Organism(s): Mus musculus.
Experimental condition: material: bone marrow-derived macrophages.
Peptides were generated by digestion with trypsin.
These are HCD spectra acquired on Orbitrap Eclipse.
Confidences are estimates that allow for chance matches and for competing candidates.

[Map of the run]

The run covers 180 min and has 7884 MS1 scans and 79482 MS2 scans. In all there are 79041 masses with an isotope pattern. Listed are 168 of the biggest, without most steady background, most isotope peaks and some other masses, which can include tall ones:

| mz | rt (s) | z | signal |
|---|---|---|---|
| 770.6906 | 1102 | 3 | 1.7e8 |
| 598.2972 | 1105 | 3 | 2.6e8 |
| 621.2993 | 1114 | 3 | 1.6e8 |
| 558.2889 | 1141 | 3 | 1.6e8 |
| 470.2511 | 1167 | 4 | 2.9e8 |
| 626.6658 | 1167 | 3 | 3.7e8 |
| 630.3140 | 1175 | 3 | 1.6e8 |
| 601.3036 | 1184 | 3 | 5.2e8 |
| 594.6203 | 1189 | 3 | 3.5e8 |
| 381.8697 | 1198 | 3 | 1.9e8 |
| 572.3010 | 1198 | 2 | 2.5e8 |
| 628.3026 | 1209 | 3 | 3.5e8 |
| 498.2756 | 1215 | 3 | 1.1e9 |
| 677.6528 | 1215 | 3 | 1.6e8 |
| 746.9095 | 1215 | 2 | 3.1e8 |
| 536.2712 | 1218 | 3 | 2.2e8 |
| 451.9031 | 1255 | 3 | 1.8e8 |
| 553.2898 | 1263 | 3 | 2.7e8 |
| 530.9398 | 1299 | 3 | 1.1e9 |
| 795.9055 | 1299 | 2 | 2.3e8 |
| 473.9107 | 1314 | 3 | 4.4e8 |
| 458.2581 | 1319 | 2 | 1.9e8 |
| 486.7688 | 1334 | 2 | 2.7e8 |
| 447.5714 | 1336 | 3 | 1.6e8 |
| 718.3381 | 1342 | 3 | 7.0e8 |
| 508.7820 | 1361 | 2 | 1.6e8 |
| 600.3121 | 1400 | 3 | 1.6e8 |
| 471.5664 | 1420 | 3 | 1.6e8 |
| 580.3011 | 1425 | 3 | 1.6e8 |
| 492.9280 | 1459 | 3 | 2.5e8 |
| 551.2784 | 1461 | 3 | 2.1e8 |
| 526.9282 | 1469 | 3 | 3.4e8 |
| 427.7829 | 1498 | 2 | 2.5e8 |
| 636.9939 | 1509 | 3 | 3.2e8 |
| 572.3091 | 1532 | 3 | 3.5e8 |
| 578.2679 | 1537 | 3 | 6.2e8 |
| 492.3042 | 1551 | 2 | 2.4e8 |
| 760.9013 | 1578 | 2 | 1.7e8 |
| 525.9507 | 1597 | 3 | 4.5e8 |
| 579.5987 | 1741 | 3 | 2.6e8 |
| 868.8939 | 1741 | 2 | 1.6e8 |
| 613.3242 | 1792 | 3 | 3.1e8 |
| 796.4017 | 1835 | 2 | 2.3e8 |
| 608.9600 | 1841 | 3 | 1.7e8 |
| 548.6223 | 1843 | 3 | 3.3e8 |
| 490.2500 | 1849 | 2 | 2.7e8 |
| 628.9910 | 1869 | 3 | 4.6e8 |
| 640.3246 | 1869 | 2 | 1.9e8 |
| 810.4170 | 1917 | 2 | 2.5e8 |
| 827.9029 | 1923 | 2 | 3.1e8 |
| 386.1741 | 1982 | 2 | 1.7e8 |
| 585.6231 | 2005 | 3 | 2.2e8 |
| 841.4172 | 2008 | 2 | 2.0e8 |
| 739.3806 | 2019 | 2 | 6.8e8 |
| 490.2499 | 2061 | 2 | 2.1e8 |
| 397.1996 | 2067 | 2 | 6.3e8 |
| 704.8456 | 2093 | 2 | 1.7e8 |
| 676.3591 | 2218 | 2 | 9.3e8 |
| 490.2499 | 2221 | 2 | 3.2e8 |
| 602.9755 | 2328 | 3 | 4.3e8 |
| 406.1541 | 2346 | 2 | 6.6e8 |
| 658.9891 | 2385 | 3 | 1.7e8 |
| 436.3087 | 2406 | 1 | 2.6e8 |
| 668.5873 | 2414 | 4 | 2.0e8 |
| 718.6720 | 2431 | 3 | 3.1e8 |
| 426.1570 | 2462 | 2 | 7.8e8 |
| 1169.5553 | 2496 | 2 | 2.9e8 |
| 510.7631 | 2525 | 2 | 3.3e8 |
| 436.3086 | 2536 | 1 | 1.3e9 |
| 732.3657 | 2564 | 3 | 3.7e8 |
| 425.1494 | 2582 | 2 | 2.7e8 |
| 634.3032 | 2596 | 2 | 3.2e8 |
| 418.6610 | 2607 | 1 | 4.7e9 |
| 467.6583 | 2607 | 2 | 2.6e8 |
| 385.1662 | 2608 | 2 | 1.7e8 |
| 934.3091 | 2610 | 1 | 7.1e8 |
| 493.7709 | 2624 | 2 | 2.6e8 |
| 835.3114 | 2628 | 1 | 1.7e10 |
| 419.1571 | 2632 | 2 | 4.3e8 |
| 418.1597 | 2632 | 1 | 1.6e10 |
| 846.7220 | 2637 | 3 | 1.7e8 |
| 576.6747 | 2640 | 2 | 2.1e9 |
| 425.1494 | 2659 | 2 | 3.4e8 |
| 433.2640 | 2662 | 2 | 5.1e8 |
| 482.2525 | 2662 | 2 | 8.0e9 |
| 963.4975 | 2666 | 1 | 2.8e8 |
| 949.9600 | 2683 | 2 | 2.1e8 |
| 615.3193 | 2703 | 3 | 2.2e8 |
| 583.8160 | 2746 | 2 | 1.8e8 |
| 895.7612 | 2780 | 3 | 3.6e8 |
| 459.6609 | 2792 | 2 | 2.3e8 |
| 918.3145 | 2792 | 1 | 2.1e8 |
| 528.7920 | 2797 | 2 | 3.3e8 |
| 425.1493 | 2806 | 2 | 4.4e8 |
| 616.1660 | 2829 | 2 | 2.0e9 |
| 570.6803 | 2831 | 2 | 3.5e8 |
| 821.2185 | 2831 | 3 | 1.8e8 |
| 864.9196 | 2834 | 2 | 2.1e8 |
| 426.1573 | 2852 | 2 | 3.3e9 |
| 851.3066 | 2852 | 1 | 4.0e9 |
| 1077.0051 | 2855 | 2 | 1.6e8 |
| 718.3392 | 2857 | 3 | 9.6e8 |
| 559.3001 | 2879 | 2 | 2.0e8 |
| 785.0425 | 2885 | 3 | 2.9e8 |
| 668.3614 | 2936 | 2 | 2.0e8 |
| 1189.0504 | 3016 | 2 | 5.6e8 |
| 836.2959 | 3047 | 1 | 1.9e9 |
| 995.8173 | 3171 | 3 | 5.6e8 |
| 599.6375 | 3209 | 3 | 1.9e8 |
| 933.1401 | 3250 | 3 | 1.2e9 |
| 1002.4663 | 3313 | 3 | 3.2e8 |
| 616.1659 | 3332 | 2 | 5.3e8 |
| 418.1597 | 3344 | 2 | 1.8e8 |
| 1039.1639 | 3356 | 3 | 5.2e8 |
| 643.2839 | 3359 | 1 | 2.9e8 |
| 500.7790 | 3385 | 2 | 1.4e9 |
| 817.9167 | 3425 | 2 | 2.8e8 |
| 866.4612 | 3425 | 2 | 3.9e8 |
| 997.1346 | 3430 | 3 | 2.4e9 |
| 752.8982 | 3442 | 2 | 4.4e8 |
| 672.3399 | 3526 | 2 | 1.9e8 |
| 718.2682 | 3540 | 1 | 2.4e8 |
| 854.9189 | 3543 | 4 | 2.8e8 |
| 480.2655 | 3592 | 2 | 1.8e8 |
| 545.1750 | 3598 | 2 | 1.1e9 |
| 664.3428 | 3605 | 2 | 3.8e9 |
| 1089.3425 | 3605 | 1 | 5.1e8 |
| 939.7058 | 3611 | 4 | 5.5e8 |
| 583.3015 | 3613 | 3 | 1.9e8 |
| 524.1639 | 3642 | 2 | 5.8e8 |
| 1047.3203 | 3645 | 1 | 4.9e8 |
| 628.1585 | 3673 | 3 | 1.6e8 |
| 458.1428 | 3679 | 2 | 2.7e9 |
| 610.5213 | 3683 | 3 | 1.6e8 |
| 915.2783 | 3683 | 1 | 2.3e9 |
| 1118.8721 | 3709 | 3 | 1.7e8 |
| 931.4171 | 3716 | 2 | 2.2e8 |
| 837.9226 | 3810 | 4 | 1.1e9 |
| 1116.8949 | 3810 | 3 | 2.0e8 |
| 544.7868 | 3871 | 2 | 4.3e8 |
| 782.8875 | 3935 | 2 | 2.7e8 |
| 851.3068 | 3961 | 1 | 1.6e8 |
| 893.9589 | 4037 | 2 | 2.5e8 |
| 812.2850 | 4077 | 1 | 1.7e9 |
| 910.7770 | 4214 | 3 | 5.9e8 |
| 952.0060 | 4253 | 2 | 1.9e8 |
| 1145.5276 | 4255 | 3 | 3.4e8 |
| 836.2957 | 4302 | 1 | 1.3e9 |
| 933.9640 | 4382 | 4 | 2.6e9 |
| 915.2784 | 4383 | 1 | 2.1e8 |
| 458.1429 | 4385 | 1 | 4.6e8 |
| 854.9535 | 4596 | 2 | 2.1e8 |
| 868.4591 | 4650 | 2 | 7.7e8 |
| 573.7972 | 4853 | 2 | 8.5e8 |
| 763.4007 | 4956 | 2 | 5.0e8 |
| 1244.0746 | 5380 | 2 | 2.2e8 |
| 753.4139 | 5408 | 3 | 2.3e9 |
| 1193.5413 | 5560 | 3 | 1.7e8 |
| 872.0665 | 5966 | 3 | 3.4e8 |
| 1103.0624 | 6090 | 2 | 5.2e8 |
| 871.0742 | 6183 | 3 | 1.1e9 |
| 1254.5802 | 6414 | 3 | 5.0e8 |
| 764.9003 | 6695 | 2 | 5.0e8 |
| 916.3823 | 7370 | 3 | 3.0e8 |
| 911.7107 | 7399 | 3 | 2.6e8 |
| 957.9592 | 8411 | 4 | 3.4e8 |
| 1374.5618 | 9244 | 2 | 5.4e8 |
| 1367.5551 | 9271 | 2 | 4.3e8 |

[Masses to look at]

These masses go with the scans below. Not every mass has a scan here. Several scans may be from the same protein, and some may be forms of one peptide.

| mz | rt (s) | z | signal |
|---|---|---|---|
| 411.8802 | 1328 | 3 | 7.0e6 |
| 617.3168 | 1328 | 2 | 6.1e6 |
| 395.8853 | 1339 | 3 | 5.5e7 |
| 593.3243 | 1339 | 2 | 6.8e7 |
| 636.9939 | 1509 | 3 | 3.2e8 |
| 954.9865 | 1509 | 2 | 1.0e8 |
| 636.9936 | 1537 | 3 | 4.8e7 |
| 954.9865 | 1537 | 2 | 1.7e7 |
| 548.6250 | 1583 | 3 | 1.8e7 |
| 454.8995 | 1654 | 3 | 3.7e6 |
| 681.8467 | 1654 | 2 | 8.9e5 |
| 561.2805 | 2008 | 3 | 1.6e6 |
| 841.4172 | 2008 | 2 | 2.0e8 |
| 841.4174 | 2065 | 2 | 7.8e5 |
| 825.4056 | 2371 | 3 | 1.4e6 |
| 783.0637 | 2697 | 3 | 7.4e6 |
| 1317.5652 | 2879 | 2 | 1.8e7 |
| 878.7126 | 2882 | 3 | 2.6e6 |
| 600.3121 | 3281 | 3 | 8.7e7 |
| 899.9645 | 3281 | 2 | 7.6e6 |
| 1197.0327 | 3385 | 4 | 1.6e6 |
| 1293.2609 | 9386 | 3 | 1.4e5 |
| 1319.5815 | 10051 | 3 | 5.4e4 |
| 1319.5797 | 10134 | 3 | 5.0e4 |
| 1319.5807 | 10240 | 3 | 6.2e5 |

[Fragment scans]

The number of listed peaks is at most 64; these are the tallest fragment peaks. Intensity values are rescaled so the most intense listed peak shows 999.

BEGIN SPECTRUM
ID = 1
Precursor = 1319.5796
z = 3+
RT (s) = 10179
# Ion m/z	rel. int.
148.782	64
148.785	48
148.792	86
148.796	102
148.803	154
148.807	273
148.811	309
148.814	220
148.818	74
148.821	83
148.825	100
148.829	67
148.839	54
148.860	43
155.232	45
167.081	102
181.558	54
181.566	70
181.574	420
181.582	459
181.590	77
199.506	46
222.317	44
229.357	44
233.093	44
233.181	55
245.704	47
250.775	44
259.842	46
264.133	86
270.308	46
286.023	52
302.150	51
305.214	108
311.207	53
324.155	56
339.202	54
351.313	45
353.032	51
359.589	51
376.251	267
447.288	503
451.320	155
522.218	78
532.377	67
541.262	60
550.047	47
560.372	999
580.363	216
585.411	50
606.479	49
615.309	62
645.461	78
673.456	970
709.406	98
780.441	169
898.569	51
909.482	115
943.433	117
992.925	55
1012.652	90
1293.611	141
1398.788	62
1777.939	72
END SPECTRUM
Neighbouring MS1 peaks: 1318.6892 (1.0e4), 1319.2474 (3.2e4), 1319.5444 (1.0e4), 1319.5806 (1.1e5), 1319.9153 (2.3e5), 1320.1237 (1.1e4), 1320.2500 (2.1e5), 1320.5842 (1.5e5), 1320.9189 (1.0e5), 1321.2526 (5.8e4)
Best hit: (tmtpro)-AALIPAGLSDGQFYS(ph)PPES(ph)EAGS(ph)EEEAEEK(tmtpro)
Conf.: 70%
Other contenders: (tmtpro)-AALIPAGLSDGQFY(ph)S(ph)PPESEAGS(ph)EEEAEEK(tmtpro) 5%
Protein: STARD3 N-terminal-like protein (Stard3nl, Q9DCI3), if the peptide is right
Fragment annotation under the best match:
305.21 cleaved tag
324.16 PPE internal
339.20 IPAG internal
376.25 b(1)
447.29 b(2)
451.32 y(1)
532.38 a(3)
541.26 PAGLSD internal
560.37 b(3)
580.36 y(2)
645.46 a(4)
673.46 b(4)
709.41 y(3)
780.44 y(4)
898.57 b(7)
909.48 y(5)
1293.61 y(9)-H3PO4
1398.79 b(12)
1777.94 b(15)-H3PO4

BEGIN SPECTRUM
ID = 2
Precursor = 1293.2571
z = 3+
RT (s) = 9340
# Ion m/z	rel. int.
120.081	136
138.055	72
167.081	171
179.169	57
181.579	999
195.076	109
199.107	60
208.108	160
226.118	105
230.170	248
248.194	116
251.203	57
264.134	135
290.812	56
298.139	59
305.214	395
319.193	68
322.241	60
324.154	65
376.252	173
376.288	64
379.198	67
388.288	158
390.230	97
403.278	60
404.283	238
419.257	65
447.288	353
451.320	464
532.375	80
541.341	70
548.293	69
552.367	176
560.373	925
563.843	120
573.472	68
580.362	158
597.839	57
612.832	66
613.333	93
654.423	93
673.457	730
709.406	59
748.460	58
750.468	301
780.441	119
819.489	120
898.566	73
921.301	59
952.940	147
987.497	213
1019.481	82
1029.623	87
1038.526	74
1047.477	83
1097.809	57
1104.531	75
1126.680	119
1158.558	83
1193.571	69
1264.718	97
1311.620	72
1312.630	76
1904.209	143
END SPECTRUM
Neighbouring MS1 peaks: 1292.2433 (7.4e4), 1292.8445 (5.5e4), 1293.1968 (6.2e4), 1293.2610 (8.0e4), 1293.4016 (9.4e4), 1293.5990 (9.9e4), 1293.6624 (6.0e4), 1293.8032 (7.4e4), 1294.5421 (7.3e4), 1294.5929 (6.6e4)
Best hit: (tmtpro)-AALIPAGLS(ph)DGQFYS(ph)PPESEAGSEEEAEEK(tmtpro) with an M+1 precursor
Conf.: 50%
Other contenders: (tmtpro)-AALIPAGLSDGQFYS(ph)PPES(ph)EAGSEEEAEEK(tmtpro) with an M+1 precursor 15%; (tmtpro)-AALIPAGLS(ph)DGQFYSPPES(ph)EAGSEEEAEEK(tmtpro) with an M+1 precursor 10%; (tmtpro)-AALIPAGLSDGQFY(ph)S(ph)PPESEAGSEEEAEEK(tmtpro) with an M+1 precursor 5%
Protein: STARD3 N-terminal-like protein (Stard3nl, Q9DCI3), if the peptide is right
Fragment annotation under the best match:
120.08 immonium F
226.12 PAG internal
305.21 cleaved tag
324.15 PPE internal
376.25 b(1)
447.29 b(2)
451.32 y(1)
532.38 a(3)
560.37 b(3)
580.36 y(2)
673.46 b(4)
709.41 y(3)
780.44 y(4)
898.57 b(7)
952.94 y(15)-NH3++
1038.53 y(6)
1311.62 y(9)
1312.63 y(9) 13C

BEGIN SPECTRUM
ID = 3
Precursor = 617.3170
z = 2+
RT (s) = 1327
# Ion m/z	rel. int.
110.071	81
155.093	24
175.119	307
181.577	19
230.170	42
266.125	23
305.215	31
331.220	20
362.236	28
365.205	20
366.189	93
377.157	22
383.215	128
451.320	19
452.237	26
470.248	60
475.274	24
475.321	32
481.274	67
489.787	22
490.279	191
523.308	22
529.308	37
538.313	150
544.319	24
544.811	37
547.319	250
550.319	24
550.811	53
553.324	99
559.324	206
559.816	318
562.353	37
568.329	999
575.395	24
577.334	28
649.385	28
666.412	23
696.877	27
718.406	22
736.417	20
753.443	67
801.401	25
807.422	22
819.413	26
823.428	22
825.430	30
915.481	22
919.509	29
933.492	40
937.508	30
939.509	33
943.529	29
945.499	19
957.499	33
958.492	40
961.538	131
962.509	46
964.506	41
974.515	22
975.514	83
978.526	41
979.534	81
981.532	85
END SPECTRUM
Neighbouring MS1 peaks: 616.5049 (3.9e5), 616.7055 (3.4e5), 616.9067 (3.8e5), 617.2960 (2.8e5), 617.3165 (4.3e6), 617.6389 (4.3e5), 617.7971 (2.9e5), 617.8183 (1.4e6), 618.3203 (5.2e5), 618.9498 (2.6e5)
Best hit: (tmtpro)-GLSSSS(ph)RR
Conf.: 90%
Other contenders: (tmtpro)-GLSSS(ph)SRR 10%
Protein: Bridging integrator 2 (Bin2, D3Z6Q9)
Fragment annotation under the best match:
175.12 y(1)
305.22 cleaved tag
331.22 y(2)
362.24 b(1)
475.32 b(2)
481.27 b(7)-H3PO4++
562.35 b(3)
568.33 parent-H3PO4++
649.39 b(4)
718.41 b(5)-H2O
736.42 b(5)
961.54 b(7)-H3PO4

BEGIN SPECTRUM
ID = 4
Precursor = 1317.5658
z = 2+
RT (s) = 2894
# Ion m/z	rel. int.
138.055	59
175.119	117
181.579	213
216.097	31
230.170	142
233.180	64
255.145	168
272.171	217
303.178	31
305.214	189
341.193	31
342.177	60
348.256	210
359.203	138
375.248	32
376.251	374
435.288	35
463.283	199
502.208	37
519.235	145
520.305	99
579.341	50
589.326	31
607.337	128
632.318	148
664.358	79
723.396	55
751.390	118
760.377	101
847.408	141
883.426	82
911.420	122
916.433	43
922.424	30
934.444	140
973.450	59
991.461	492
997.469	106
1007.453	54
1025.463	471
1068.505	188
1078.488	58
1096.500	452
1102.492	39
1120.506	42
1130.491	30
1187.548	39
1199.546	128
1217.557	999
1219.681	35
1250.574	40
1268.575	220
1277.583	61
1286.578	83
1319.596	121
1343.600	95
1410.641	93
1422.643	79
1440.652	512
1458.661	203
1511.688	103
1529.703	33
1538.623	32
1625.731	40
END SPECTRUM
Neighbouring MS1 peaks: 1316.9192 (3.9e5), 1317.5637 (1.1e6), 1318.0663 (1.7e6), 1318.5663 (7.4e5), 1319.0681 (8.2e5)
Best hit: (tmtpro)-ASGSGSC(cam)NAPGS(ph)PEGSSQLC(cam)SPR
Conf.: 99%
Protein: Bridging integrator 2 (Bin2, D3Z6Q9)
Fragment annotation:
175.12 y(1)
216.10 SQ internal
255.15 y(2)-NH3
272.17 y(2)
305.21 cleaved tag
341.19 y(3)-H2O
342.18 y(3)-NH3
348.26 a(1)
359.20 y(3)
376.25 b(1)
435.29 a(2)
463.28 b(2)
502.21 y(4)-NH3
519.24 y(4)
520.31 b(3)
579.34 a(4)
589.33 b(4)-H2O
607.34 b(4)
632.32 y(5)
664.36 b(5)
723.40 a(6)
751.39 b(6)
760.38 y(6)
847.41 y(7)
883.43 a(7)
911.42 b(7)
916.43 y(8)-H2O
934.44 y(8)
973.45 y(9)-H2O
991.46 y(9)
997.47 a(8)
1007.45 b(8)-H2O
1025.46 b(8)
1068.51 a(9)
1078.49 b(9)-H2O
1096.50 b(9)
1102.49 y(10)-H2O
1120.51 y(10)
1199.55 y(11)-H2O
1217.56 y(11)
1250.57 b(11)
1268.58 parent-H3PO4++
1286.58 y(12)-H3PO4
1319.60 b(12)-H3PO4
1343.60 y(13)-H3PO4
1440.65 y(14)-H3PO4
1511.69 y(15)-H3PO4
1538.62 y(14)
1625.73 y(16)-H3PO4

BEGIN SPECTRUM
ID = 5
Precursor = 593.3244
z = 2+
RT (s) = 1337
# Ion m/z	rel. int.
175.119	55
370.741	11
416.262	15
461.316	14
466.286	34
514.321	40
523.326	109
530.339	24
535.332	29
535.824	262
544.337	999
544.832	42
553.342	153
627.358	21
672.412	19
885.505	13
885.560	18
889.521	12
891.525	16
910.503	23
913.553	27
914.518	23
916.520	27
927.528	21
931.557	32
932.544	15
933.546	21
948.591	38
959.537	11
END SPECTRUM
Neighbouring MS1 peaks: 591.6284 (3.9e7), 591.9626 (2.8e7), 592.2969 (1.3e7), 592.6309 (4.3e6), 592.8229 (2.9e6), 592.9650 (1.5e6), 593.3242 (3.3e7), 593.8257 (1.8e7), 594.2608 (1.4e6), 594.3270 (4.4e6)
Best hit: (tmtpro)-RAAS(ph)IQR
Conf.: 90%
Protein: Bridging integrator 2 (Bin2, D3Z6Q9)
Fragment annotation:
175.12 y(1)
416.26 y(3)
461.32 b(1)
544.34 parent-H3PO4++
627.36 y(6)-H3PO4
672.41 b(4)-H3PO4
913.55 b(6)-H3PO4

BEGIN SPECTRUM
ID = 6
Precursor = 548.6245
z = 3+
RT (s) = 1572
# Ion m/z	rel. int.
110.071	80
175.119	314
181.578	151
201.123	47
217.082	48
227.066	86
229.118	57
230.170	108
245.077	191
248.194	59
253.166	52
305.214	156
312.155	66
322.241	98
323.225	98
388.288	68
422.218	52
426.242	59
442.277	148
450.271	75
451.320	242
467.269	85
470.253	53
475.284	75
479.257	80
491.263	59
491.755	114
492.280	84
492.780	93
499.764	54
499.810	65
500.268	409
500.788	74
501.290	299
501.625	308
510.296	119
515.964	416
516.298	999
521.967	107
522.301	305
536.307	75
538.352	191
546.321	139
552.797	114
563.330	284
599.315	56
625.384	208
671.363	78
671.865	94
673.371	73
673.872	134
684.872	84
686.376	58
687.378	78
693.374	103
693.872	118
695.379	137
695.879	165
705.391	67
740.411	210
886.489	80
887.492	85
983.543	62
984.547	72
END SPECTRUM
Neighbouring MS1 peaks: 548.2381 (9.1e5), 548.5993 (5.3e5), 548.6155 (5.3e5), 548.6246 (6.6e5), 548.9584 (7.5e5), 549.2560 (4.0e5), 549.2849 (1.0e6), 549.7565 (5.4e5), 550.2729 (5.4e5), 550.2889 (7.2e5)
Best hit: (tmtpro)-TS(ph)APPSRPPPPR
Conf.: 70%
Other contenders: (tmtpro)-T(ph)SAPPSRPPPPR 20%
Protein: Bridging integrator 2 (Bin2, D3Z6Q9)
Fragment annotation under the best match:
175.12 y(1)
305.21 cleaved tag
475.28 b(2)-H3PO4
492.28 b(7)-H3PO4++
492.78 b(7)-H3PO4++ 13C
500.79 y(9)++
515.96 parent-H3PO4+++
536.31 y(10)++
546.32 b(3)-H3PO4
563.33 y(5)
686.38 b(11)-H3PO4++
886.49 y(8)-NH3
887.49 y(8)-NH3 13C
983.54 b(7)-H3PO4
984.55 b(7)-H3PO4 13C

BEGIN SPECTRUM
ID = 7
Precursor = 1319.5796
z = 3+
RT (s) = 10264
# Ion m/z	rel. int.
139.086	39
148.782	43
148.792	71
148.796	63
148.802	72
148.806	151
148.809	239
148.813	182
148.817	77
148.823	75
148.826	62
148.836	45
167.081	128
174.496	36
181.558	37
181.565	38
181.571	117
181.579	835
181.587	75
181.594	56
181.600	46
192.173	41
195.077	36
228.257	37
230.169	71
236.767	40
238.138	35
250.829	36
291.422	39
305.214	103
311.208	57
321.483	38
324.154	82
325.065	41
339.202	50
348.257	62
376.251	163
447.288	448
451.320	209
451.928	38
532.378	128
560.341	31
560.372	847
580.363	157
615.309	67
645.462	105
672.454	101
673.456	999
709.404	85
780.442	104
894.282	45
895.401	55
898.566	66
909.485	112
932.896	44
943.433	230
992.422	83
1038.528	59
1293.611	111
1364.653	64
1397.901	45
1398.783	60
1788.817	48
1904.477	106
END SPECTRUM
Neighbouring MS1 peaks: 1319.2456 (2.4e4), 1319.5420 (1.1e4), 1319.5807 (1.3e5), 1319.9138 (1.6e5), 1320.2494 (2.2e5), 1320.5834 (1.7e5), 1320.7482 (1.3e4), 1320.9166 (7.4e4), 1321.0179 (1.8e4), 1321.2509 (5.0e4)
Best hit: (tmtpro)-AALIPAGLSDGQFYS(ph)PPES(ph)EAGS(ph)EEEAEEK(tmtpro)
Conf.: 75%
Other contenders: (tmtpro)-AALIPAGLSDGQFY(ph)SPPES(ph)EAGS(ph)EEEAEEK(tmtpro) 10%; (tmtpro)-AALIPAGLSDGQFY(ph)S(ph)PPESEAGS(ph)EEEAEEK(tmtpro) 5%
Protein: STARD3 N-terminal-like protein (Stard3nl, Q9DCI3)
Fragment annotation under the best match:
305.21 cleaved tag
324.15 PPE internal
339.20 IPAG internal
348.26 a(1)
376.25 b(1)
447.29 b(2)
451.32 y(1)
532.38 a(3)
560.37 b(3)
580.36 y(2)
645.46 a(4)
673.46 b(4)
709.40 y(3)
780.44 y(4)
898.57 b(7)
909.49 y(5)
992.42 y(15)-H3PO4++
1038.53 y(6)
1293.61 y(9)-H3PO4
1364.65 y(10)-H3PO4
1398.78 b(12)

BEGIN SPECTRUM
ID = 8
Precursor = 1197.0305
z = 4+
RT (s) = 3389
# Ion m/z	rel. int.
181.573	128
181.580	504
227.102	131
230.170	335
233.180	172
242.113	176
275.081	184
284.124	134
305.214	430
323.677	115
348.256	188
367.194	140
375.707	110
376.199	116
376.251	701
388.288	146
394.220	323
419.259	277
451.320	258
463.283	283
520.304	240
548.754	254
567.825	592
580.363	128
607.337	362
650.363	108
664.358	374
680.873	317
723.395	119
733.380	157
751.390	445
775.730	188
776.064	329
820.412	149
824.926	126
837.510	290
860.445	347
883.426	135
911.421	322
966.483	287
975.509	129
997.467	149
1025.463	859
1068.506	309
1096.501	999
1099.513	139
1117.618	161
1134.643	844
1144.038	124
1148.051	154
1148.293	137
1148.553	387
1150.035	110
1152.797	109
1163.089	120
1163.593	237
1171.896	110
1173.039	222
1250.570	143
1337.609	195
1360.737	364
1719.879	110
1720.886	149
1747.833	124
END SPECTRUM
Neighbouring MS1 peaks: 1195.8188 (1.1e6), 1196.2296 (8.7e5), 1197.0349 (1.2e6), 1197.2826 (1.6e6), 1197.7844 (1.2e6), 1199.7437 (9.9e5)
Against scan 4, the neutral mass is about 2150.98 Da heavier. Shared peaks include scan 4's b(3), b(4), b(5), b(6), b(7), b(8), b(9) and b(11).
Best hit: (tmtpro)-ASGSGSC(cam)NAPGSPEGSSQLC(cam)S(ph)PRAS(ph)PDASSNPEPAETREK(tmtpro)
Conf.: 60%
Other contenders: (tmtpro)-ASGSGSC(cam)NAPGSPEGS(ph)SQLC(cam)SPRAS(ph)PDASSNPEPAETREK(tmtpro) 10%; (tmtpro)-ASGSGSC(cam)NAPGSPEGSS(ph)QLC(cam)SPRAS(ph)PDASSNPEPAETREK(tmtpro) 10%
Protein: Bridging integrator 2 (Bin2, D3Z6Q9)
Fragment annotation under the best match:
227.10 PE internal
242.11 PGS internal
275.08 C(cam)N internal
284.12 PEG internal
305.21 cleaved tag
348.26 a(1)
376.25 b(1)
419.26 y(4)++
451.32 y(1)
463.28 b(2)
520.30 b(3)
567.83 y(7)++
580.36 y(2)
607.34 b(4)
664.36 b(5)
680.87 y(9)++
723.40 a(6)
733.38 b(6)-H2O
751.39 b(6)
824.93 y(12)++
837.51 y(4)
860.45 y(13)++
883.43 a(7)
911.42 b(7)
966.48 y(15)++
997.47 a(8)
1025.46 b(8)
1068.51 a(9)
1096.50 b(9)
1117.62 y(7)-NH3
1134.64 y(7)
1163.09 y(19)-H3PO4++
1163.59 y(19)-H3PO4++ 13C
1250.57 b(11)
1337.61 b(12)
1360.74 y(9)
1719.88 y(13)
1720.89 y(13) 13C

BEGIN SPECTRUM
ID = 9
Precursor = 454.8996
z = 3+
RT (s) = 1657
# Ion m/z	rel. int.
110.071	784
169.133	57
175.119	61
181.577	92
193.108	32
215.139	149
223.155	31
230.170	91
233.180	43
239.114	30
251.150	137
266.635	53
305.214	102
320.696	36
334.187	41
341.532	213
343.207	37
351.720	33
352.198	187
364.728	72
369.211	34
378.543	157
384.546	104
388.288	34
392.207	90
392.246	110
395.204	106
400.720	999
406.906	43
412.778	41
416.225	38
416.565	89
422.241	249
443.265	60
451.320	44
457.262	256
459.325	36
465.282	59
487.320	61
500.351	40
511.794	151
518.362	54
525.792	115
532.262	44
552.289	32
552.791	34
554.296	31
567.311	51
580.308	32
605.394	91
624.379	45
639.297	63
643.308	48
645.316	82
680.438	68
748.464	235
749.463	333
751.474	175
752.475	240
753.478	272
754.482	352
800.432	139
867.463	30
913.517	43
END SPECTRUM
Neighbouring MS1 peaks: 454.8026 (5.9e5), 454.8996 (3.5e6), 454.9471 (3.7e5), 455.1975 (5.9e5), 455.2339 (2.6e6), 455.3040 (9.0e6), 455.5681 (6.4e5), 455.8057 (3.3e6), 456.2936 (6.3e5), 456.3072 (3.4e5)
Best hit: (tmtpro)-RSHDLHT(ph)L
Conf.: 99%
Protein: Arf-GAP with coiled-coil, ANK repeat and PH domain-containing protein 1 (Acap1, Q8K2H4)
Fragment annotation:
110.07 immonium H
215.14 y(2)-H3PO4
223.16 LH-CO internal
251.15 LH internal
305.21 cleaved tag
343.21 b(3)++
352.20 y(3)-H3PO4
392.21 b(4)-NH3++
400.72 b(4)++
422.24 parent-H3PO4+++
457.26 b(5)++
465.28 y(4)-H3PO4
525.79 b(6)++
567.31 b(7)-H3PO4++
580.31 y(5)-H3PO4
800.43 b(4)
913.52 b(5)

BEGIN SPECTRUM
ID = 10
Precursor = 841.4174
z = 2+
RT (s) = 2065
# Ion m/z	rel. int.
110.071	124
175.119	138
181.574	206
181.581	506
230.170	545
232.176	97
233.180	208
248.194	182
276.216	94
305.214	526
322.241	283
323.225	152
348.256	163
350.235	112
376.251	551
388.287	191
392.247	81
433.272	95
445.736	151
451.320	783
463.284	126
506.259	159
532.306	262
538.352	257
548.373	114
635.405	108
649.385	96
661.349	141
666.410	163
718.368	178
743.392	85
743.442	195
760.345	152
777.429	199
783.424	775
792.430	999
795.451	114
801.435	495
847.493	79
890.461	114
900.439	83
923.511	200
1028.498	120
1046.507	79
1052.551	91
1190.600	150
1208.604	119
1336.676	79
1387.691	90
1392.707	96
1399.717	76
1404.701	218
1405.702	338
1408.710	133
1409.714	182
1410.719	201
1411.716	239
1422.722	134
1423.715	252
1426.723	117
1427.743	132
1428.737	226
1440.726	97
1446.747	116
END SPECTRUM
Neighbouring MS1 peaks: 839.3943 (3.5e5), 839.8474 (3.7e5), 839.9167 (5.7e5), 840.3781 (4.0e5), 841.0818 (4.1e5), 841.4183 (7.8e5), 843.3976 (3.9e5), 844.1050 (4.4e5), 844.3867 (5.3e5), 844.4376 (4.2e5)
Best hit: (tmtpro)-ASS(ph)EGAEQSK(tmtpro)
Conf.: 99%
Protein: Bridging integrator 2 (Bin2, D3Z6Q9)
Fragment annotation:
305.21 cleaved tag
348.26 a(1)
376.25 b(1)
451.32 y(1)
463.28 b(2)
532.31 b(3)-H3PO4
538.35 y(2)
649.39 y(3)-NH3
661.35 b(4)-H3PO4
666.41 y(3)
718.37 b(5)-H3PO4
792.43 parent-H3PO4++
795.45 y(4)
923.51 y(6)
1046.51 b(8)-H3PO4
1052.55 y(7)
1208.60 y(9)-H3PO4

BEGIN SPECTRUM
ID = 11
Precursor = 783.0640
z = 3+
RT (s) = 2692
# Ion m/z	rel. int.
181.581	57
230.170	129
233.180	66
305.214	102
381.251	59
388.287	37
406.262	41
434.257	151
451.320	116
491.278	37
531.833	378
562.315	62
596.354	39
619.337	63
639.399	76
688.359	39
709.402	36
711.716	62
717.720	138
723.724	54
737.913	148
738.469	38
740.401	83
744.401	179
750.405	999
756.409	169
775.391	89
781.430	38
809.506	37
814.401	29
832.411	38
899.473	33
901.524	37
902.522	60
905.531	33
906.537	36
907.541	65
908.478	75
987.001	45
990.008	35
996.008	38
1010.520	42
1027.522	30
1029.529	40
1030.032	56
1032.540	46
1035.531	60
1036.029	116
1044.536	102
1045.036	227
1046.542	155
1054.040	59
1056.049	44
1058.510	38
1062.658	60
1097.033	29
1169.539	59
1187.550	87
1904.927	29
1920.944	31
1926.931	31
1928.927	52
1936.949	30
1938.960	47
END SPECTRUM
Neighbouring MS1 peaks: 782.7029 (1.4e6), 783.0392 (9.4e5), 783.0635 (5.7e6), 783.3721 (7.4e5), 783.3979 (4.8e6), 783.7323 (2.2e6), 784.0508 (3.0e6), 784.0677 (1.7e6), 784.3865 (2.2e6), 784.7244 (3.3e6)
Best hit: (tmtpro)-EGAGS(ph)SGPEEPRAVSTK(tmtpro)
Conf.: 90%
Other contenders: (tmtpro)-EGAGSS(ph)GPEEPRAVSTK(tmtpro) 10%
Protein: Bridging integrator 2 (Bin2, D3Z6Q9)
Fragment annotation under the best match:
305.21 cleaved tag
406.26 a(1)
434.26 b(1)
451.32 y(1)
491.28 b(2)
531.83 y(7)++
562.32 b(3)
596.35 y(8)++
619.34 b(4)
639.40 y(3)
688.36 b(5)-H3PO4
709.40 y(10)++
737.91 y(11)++
738.47 y(4)
750.41 parent-H3PO4+++
775.39 b(6)-H3PO4
781.43 y(12)++
809.51 y(5)
832.41 b(7)-H3PO4
908.48 y(16)-H3PO4++
1058.51 b(9)-H3PO4
1062.66 y(7)
1187.55 b(10)-H3PO4

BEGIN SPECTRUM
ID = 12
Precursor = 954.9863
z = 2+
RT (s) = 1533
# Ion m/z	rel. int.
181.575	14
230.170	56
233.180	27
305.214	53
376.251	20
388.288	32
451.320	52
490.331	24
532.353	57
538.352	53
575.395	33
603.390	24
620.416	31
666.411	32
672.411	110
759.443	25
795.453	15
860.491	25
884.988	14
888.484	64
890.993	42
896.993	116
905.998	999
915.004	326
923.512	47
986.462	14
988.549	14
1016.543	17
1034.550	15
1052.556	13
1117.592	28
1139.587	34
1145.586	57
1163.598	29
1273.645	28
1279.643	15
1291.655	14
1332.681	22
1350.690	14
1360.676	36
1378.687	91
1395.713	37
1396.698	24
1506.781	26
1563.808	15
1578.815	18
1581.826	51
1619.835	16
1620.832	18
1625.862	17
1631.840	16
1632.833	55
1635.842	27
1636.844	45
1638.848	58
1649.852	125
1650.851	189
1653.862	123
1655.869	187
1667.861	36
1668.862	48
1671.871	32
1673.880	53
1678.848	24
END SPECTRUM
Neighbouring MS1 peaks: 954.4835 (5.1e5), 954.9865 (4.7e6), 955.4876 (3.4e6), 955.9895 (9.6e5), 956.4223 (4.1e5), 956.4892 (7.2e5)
Compared with scan 10, this peptide measures about 227.14 Da heavier. The peaks in common include that scan's b(1), y(1), y(2), y(3), y(4), y(6) and y(7).
Best hit: (tmtpro)-ARAS(ph)SEGAEQSK(tmtpro)
Conf.: 95%
Protein: Bridging integrator 2 (Bin2, D3Z6Q9)
Fragment annotation:
305.21 cleaved tag
376.25 b(1)
451.32 y(1)
532.35 b(2)
538.35 y(2)
575.40 a(3)
603.39 b(3)
666.41 y(3)
672.41 b(4)-H3PO4
759.44 b(5)-H3PO4
795.45 y(4)
888.48 b(6)-H3PO4
906.00 parent-H3PO4++
923.51 y(6)
986.46 b(6)
1016.54 b(8)-H3PO4
1034.55 y(7)-H2O
1052.56 y(7)
1139.59 y(8)
1145.59 b(9)-H3PO4
1273.65 b(10)-H3PO4
1279.64 y(10)-H3PO4
1360.68 b(11)-H3PO4

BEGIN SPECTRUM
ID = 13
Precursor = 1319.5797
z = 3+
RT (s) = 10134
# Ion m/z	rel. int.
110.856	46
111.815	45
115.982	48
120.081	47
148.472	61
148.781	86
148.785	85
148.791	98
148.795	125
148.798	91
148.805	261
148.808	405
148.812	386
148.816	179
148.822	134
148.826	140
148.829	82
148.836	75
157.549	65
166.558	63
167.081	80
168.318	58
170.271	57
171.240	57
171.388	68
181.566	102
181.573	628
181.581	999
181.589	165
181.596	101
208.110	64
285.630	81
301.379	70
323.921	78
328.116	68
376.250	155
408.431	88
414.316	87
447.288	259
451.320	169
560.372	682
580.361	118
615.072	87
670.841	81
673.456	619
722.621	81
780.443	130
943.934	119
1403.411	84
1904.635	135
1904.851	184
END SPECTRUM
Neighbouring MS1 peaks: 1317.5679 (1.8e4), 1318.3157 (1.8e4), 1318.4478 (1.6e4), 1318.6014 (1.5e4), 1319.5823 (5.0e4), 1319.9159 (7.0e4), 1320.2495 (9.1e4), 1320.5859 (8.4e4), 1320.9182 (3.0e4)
Best hit: (tmtpro)-AALIPAGLS(ph)DGQFYS(ph)PPESEAGS(ph)EEEAEEK(tmtpro)
Conf.: 20%
Other contenders: (tmtpro)-AALIPAGLS(ph)DGQFYS(ph)PPES(ph)EAGSEEEAEEK(tmtpro) 10%; (tmtpro)-AALIPAGLS(ph)DGQFY(ph)S(ph)PPESEAGSEEEAEEK(tmtpro) 5%; (tmtpro)-AALIPAGLSDGQFYS(ph)PPES(ph)EAGS(ph)EEEAEEK(tmtpro) 5%
Protein: STARD3 N-terminal-like protein (Stard3nl, Q9DCI3), if the peptide is right
Fragment annotation under the best match:
120.08 immonium F
376.25 b(1)
447.29 b(2)
451.32 y(1)
560.37 b(3)
580.36 y(2)
673.46 b(4)
780.44 y(4)

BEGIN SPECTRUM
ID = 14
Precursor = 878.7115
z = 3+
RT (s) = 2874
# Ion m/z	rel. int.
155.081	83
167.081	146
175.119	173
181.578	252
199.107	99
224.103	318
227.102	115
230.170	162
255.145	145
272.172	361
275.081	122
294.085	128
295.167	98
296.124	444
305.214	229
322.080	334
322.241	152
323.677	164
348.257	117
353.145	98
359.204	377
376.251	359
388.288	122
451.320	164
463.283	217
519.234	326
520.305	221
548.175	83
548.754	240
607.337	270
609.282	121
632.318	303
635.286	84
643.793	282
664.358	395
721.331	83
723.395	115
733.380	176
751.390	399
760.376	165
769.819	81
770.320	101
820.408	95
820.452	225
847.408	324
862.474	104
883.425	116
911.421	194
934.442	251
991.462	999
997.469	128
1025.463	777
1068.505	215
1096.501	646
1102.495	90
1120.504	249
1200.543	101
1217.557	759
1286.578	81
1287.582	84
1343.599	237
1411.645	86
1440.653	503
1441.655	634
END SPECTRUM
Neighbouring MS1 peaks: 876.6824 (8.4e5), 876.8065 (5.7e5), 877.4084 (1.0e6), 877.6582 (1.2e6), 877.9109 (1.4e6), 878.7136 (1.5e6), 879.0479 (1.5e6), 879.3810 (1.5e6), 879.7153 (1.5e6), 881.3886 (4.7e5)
Same neutral mass as scan 4, at another charge and at about the same time. Recurring here: that scan's y(4), y(5), y(6), y(7), y(8), y(9), y(10) and y(11).
Best hit: (tmtpro)-ASGSGSC(cam)NAPGS(ph)PEGSSQLC(cam)SPR
Conf.: 99%
Protein: Bridging integrator 2 (Bin2, D3Z6Q9)
Fragment annotation:
155.08 PG internal
175.12 y(1)
199.11 PE-CO internal
227.10 PE internal
255.15 y(2)-NH3
272.17 y(2)
275.08 C(cam)N internal
305.21 cleaved tag
322.08 PGS(ph) internal
348.26 a(1)
359.20 y(3)
376.25 b(1)
463.28 b(2)
519.23 y(4)
520.31 b(3)
548.18 PGS(ph)PE internal
607.34 b(4)
609.28 y(11)++
632.32 y(5)
643.79 y(12)-H3PO4++
664.36 b(5)
723.40 a(6)
733.38 b(6)-H2O
751.39 b(6)
760.38 y(6)
769.82 y(14)++
770.32 y(14)++ 13C
847.41 y(7)
883.43 a(7)
911.42 b(7)
934.44 y(8)
991.46 y(9)
997.47 a(8)
1025.46 b(8)
1068.51 a(9)
1096.50 b(9)
1102.50 y(10)-H2O
1120.50 y(10)
1217.56 y(11)
1286.58 y(12)-H3PO4
1287.58 y(12)-H3PO4 13C
1343.60 y(13)-H3PO4
1440.65 y(14)-H3PO4
1441.66 y(14)-H3PO4 13C

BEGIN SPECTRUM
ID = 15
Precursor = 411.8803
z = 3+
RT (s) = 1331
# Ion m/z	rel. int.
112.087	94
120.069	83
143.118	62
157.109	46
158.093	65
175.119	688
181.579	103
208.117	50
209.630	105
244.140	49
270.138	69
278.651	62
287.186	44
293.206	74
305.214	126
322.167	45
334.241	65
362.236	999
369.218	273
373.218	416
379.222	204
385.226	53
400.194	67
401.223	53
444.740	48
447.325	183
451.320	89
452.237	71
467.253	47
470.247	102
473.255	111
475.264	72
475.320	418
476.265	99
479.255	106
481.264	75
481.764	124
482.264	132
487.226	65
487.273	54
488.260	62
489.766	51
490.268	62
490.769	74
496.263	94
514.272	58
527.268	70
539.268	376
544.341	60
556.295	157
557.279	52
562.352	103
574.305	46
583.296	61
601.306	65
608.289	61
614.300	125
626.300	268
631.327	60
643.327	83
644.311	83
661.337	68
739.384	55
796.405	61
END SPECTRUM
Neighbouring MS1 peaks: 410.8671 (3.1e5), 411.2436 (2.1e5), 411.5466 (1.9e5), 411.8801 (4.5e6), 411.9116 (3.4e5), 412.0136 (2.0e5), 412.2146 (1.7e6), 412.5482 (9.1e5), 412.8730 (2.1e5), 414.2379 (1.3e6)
Same neutral mass as scan 3, in a different charge state and at about the same time. A modification may sit on another residue here, which would move the fragments between the two sites. The peaks in common include that scan's b(1), b(2), b(3) and y(1).
Best hit: (tmtpro)-GLSSS(ph)SRR
Conf.: 60%
Other contenders: (tmtpro)-GLSS(ph)SSRR 25%; (tmtpro)-GLSSSS(ph)RR 5%
Protein: Bridging integrator 2 (Bin2, D3Z6Q9)
Fragment annotation under the best match:
112.09 immonium R-NH3
157.11 y(1)-H2O
158.09 y(1)-NH3
175.12 y(1)
209.63 y(3)++
244.14 y(4)-H3PO4++
305.21 cleaved tag
334.24 a(1)
362.24 b(1)
379.22 parent-H3PO4+++
401.22 y(3)-NH3
447.33 a(2)
475.32 b(2)
487.27 y(4)-H3PO4
544.34 b(3)-H2O
562.35 b(3)
574.31 y(5)-H3PO4
661.34 y(6)-H3PO4

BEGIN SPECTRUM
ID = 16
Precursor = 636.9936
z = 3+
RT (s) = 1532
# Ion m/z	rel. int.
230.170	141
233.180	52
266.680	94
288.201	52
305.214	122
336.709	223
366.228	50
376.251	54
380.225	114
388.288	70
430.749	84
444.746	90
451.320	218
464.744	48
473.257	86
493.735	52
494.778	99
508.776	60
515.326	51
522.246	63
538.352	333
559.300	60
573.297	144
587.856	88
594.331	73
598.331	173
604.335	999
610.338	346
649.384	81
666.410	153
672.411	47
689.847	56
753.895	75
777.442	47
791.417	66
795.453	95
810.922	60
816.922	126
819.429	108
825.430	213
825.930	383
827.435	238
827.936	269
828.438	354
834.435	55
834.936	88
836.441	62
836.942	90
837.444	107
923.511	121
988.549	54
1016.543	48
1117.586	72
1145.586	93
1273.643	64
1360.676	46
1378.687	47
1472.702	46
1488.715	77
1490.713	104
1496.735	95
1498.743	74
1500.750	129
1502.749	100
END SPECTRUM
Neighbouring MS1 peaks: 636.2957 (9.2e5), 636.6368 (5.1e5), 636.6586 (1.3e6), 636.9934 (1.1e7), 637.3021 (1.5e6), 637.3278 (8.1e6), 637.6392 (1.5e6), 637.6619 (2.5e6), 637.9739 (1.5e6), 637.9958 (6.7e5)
The same neutral mass as scan 12, in a different charge state and at about the same time. The peaks in common include scan 12's b(1), y(1), y(2), y(3), y(4) and y(6).
Best hit: (tmtpro)-ARAS(ph)SEGAEQSK(tmtpro)
Conf.: 95%
Protein: Bridging integrator 2 (Bin2, D3Z6Q9)
Fragment annotation:
266.68 b(2)++
305.21 cleaved tag
336.71 b(4)-H3PO4++
376.25 b(1)
380.23 b(5)-H3PO4++
444.75 b(6)-H3PO4++
451.32 y(1)
473.26 b(7)-H3PO4++
493.74 b(6)++
508.78 b(8)-H3PO4++
515.33 b(2)-NH3
522.25 b(7)++
538.35 y(2)
573.30 b(9)-H3PO4++
604.34 parent-H3PO4+++
649.38 y(3)-NH3
666.41 y(3)
672.41 b(4)-H3PO4
777.44 y(4)-H2O
795.45 y(4)
923.51 y(6)
1016.54 b(8)-H3PO4
1145.59 b(9)-H3PO4
1273.64 b(10)-H3PO4
1360.68 b(11)-H3PO4

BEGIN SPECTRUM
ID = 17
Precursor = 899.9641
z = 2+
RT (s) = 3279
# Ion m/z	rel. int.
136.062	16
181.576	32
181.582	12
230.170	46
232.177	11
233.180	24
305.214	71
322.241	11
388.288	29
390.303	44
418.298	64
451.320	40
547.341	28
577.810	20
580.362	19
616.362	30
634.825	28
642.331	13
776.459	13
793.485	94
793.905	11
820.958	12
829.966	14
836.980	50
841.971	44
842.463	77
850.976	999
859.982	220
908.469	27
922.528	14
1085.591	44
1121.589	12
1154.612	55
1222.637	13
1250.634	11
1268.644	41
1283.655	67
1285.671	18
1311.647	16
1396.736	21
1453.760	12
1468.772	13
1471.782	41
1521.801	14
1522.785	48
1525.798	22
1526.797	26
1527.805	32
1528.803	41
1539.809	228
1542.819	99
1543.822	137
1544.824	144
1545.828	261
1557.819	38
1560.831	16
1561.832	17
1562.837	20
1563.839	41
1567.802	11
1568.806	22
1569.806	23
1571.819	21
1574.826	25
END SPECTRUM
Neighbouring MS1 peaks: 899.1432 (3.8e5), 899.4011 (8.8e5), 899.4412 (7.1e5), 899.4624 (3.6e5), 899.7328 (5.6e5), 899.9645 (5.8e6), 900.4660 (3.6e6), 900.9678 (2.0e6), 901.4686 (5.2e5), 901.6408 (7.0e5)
Best hit: (tmtpro)-IES(ph)YEGREK(tmtpro)
Conf.: 99%
Protein: STARD3 N-terminal-like protein (Stard3nl, Q9DCI3)
Fragment annotation:
305.21 cleaved tag
390.30 a(1)
418.30 b(1)
451.32 y(1)
547.34 b(2)
577.81 y(7)-H3PO4++
580.36 y(2)
616.36 b(3)-H3PO4
642.33 y(8)-H3PO4++
776.46 y(4)-NH3
793.49 y(4)
850.98 parent-H3PO4++
908.47 b(5)-H3PO4
922.53 y(5)
1085.59 y(6)
1121.59 b(7)-H3PO4
1154.61 y(7)-H3PO4
1250.63 b(8)-H3PO4
1283.66 y(8)-H3PO4

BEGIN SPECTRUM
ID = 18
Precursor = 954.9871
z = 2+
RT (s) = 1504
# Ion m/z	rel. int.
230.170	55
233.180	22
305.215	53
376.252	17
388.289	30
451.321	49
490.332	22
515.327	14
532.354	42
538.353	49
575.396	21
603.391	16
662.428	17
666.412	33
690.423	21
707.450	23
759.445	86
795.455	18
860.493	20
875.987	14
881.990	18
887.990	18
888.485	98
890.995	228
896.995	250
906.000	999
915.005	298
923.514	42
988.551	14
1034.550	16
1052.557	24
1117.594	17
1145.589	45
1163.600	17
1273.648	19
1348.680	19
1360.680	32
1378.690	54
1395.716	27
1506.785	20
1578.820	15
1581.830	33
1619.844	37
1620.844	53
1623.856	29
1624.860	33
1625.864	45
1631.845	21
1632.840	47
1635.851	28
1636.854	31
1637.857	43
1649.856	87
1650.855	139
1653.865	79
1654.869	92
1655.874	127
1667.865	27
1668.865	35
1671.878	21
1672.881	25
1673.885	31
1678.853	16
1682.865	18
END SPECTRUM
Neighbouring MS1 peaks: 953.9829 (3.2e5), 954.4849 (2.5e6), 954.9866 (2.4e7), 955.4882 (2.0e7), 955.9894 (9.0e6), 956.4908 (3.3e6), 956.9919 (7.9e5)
Same neutral mass as scan 16, at another charge and at about the same time. A modification may sit on another residue here, which would move the fragments between the two sites. Recurring here: that scan's b(1), y(1), y(2), y(3), y(4) and y(6).
Best hit: (tmtpro)-ARASS(ph)EGAEQSK(tmtpro)
Conf.: 95%
Protein: Bridging integrator 2 (Bin2, D3Z6Q9)
Fragment annotation:
305.22 cleaved tag
376.25 b(1)
451.32 y(1)
515.33 b(2)-NH3
532.35 b(2)
538.35 y(2)
575.40 a(3)
603.39 b(3)
662.43 a(4)
666.41 y(3)
690.42 b(4)
759.45 b(5)-H3PO4
795.46 y(4)
888.49 b(6)-H3PO4
906.00 parent-H3PO4++
923.51 y(6)
1034.55 y(7)-H2O
1052.56 y(7)
1145.59 b(9)-H3PO4
1273.65 b(10)-H3PO4
1360.68 b(11)-H3PO4

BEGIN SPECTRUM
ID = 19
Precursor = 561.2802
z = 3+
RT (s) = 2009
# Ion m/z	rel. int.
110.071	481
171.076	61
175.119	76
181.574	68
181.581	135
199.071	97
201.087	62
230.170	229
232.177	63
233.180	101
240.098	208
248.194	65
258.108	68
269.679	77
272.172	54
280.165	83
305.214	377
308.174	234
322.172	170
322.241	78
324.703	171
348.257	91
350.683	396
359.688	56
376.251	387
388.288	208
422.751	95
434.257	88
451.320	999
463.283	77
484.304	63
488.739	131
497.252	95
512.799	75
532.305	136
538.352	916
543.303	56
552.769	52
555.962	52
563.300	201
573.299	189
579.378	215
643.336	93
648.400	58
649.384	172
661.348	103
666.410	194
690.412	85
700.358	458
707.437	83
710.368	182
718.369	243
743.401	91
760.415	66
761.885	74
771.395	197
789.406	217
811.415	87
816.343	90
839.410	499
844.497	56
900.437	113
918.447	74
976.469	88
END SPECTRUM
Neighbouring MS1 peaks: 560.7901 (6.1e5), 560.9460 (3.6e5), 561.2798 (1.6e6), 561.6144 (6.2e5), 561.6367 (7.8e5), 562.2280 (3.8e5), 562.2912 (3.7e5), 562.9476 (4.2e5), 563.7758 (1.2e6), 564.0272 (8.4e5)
Same neutral mass as scan 10, in a different charge state. Shared peaks include that scan's b(1), b(2), y(1), y(2) and y(3).
Best hit: (tmtpro)-ASS(ph)EGAEQSK(tmtpro)
Conf.: 98%
Protein: Bridging integrator 2 (Bin2, D3Z6Q9)
Fragment annotation:
240.10 EGA-H2O internal
258.11 EGA internal
269.68 y(2)++
305.21 cleaved tag
324.70 y(3)-H2O++
348.26 a(1)
376.25 b(1)
451.32 y(1)
463.28 b(2)
532.31 b(3)-H3PO4
538.35 y(2)
648.40 y(3)-H2O
649.38 y(3)-NH3
661.35 b(4)-H3PO4
666.41 y(3)
718.37 b(5)-H3PO4
789.41 b(6)-H3PO4
816.34 b(5)
918.45 b(7)-H3PO4
Probably mixed in: (tmtpro)-EEFEHQQK(tmtpro)/3 at m/z 561.64, with b(2) 563.30, y(2) 579.38, y(3) 707.44, b(3) 710.37, b(4) 839.41, y(4) 844.50, b(5) 976.47

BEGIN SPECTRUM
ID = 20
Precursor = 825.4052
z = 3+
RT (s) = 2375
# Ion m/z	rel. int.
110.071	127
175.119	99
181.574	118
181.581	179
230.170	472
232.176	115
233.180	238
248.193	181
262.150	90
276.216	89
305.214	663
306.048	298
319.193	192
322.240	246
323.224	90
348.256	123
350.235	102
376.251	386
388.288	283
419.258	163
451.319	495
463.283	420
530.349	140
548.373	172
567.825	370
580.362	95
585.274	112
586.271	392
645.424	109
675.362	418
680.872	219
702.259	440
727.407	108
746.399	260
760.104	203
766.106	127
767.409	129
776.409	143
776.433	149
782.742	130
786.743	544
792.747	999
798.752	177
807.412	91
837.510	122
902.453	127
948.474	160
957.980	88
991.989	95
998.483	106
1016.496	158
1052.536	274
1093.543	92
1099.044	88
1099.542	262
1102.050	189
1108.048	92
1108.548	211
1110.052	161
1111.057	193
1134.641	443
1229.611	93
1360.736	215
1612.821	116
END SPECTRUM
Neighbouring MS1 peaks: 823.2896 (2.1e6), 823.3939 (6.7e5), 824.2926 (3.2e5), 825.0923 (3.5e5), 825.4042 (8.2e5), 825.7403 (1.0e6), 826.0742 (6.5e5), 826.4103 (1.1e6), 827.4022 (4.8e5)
Best hit: (tmtpro)-ASPDAS(ph)SNPEPAETREK(tmtpro)
Conf.: 55%
Other contenders: (tmtpro)-ASPDASS(ph)NPEPAETREK(tmtpro) 45%
Protein: Bridging integrator 2 (Bin2, D3Z6Q9)
Fragment annotation under the best match:
305.21 cleaved tag
348.26 a(1)
376.25 b(1)
419.26 y(4)++
451.32 y(1)
463.28 b(2)
567.83 y(7)++
580.36 y(2)
675.36 b(4)
680.87 y(9)++
746.40 b(5)
792.75 parent-H3PO4+++
837.51 y(4)
902.45 b(7)-H3PO4
1016.50 b(8)-H3PO4
1134.64 y(7)
1360.74 y(9)

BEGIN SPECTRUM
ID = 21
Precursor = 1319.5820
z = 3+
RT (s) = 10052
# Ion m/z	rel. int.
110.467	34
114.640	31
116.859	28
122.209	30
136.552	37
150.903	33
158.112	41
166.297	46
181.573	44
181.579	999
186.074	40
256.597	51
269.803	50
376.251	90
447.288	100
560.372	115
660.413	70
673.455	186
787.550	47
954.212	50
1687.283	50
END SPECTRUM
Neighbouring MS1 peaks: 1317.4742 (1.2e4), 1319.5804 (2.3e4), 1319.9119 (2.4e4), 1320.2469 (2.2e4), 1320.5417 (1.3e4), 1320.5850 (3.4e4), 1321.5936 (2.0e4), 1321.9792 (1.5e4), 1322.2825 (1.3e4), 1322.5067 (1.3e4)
Best hit: (tmtpro)-AALIPAGLS(ph)DGQFYS(ph)PPESEAGS(ph)EEEAEEK(tmtpro)
Conf.: 15%
Other contenders: (tmtpro)-AALIPAGLS(ph)DGQFYS(ph)PPES(ph)EAGSEEEAEEK(tmtpro) 10%; (tmtpro)-AALIPAGLSDGQFYS(ph)PPES(ph)EAGS(ph)EEEAEEK(tmtpro) 10%; (tmtpro)-AALIPAGLS(ph)DGQFY(ph)S(ph)PPESEAGSEEEAEEK(tmtpro) 5%
Protein: STARD3 N-terminal-like protein (Stard3nl, Q9DCI3), if the peptide is right
Fragment annotation under the best match:
376.25 b(1)
447.29 b(2)
560.37 b(3)
673.46 b(4)

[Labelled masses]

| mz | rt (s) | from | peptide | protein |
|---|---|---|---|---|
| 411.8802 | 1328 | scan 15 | (tmtpro)-GLSSS(ph)SRR (site uncertain) | Bin2 |
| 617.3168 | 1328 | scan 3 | (tmtpro)-GLSSSS(ph)RR (site uncertain) | Bin2 |
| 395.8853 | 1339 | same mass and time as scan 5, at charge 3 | (tmtpro)-RAAS(ph)IQR | Bin2 |
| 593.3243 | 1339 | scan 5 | (tmtpro)-RAAS(ph)IQR | Bin2 |
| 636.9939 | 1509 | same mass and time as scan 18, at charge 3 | (tmtpro)-ARASS(ph)EGAEQSK(tmtpro) | Bin2 |
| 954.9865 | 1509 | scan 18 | (tmtpro)-ARASS(ph)EGAEQSK(tmtpro) | Bin2 |
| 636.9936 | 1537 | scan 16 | (tmtpro)-ARAS(ph)SEGAEQSK(tmtpro) | Bin2 |
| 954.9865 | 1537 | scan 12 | (tmtpro)-ARAS(ph)SEGAEQSK(tmtpro) | Bin2 |
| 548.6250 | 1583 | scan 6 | (tmtpro)-TS(ph)APPSRPPPPR (site uncertain) | Bin2 |
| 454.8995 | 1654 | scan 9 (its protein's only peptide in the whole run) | (tmtpro)-RSHDLHT(ph)L | Acap1 (rests on one peptide) |
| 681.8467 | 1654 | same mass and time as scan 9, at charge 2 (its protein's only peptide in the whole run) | (tmtpro)-RSHDLHT(ph)L | Acap1 (rests on one peptide) |
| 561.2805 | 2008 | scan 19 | (tmtpro)-ASS(ph)EGAEQSK(tmtpro) | Bin2 |
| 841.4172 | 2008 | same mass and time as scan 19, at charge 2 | (tmtpro)-ASS(ph)EGAEQSK(tmtpro) | Bin2 |
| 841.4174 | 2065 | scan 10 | (tmtpro)-ASS(ph)EGAEQSK(tmtpro) | Bin2 |
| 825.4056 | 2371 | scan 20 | (tmtpro)-ASPDAS(ph)SNPEPAETREK(tmtpro) (site uncertain) | Bin2 |
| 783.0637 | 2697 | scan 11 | (tmtpro)-EGAGS(ph)SGPEEPRAVSTK(tmtpro) (site uncertain) | Bin2 |
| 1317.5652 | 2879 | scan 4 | (tmtpro)-ASGSGSC(cam)NAPGS(ph)PEGSSQLC(cam)SPR | Bin2 |
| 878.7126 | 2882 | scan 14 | (tmtpro)-ASGSGSC(cam)NAPGS(ph)PEGSSQLC(cam)SPR | Bin2 |
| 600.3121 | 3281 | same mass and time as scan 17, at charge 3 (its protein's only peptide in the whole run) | (tmtpro)-IES(ph)YEGREK(tmtpro) | Stard3nl (rests on one peptide) |
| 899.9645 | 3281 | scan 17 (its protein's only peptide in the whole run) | (tmtpro)-IES(ph)YEGREK(tmtpro) | Stard3nl (rests on one peptide) |
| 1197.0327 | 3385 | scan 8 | (tmtpro)-ASGSGSC(cam)NAPGSPEGSSQLC(cam)S(ph)PRAS(ph)PDASSNPEPAETREK(tmtpro) (site uncertain) | Bin2 |
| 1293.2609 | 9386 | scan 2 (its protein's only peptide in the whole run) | (tmtpro)-AALIPAGLS(ph)DGQFYS(ph)PPESEAGSEEEAEEK(tmtpro) with an M+1 precursor (uncertain) | Stard3nl, if the peptide is right (rests on one peptide) |
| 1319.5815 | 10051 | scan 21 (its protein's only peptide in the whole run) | (tmtpro)-AALIPAGLS(ph)DGQFYS(ph)PPESEAGS(ph)EEEAEEK(tmtpro) (only a guess) | Stard3nl, if the peptide is right (rests on one peptide) |
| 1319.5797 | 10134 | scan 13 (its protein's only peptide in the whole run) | (tmtpro)-AALIPAGLS(ph)DGQFYS(ph)PPESEAGS(ph)EEEAEEK(tmtpro) (only a guess) | Stard3nl, if the peptide is right (rests on one peptide) |
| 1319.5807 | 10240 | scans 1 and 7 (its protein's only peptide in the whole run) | (tmtpro)-AALIPAGLSDGQFYS(ph)PPES(ph)EAGS(ph)EEEAEEK(tmtpro) (site uncertain) | Stard3nl (rests on one peptide) |

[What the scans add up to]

- Scans 3, 4, 5, 6, 8, 10, 11, 12, 14, 15, 16, 18, 19 and 20: 9 peptides of Bridging integrator 2 (Bin2, D3Z6Q9). These scans cover residues 251-258 and 388-475 of its 489 residues.
- Scans 7 and 17: 2 peptides of STARD3 N-terminal-like protein (Stard3nl, Q9DCI3). These scans cover residues 37-45 and 196-225 of its 235 residues. Scans 1, 2, 13 and 21 may belong here too.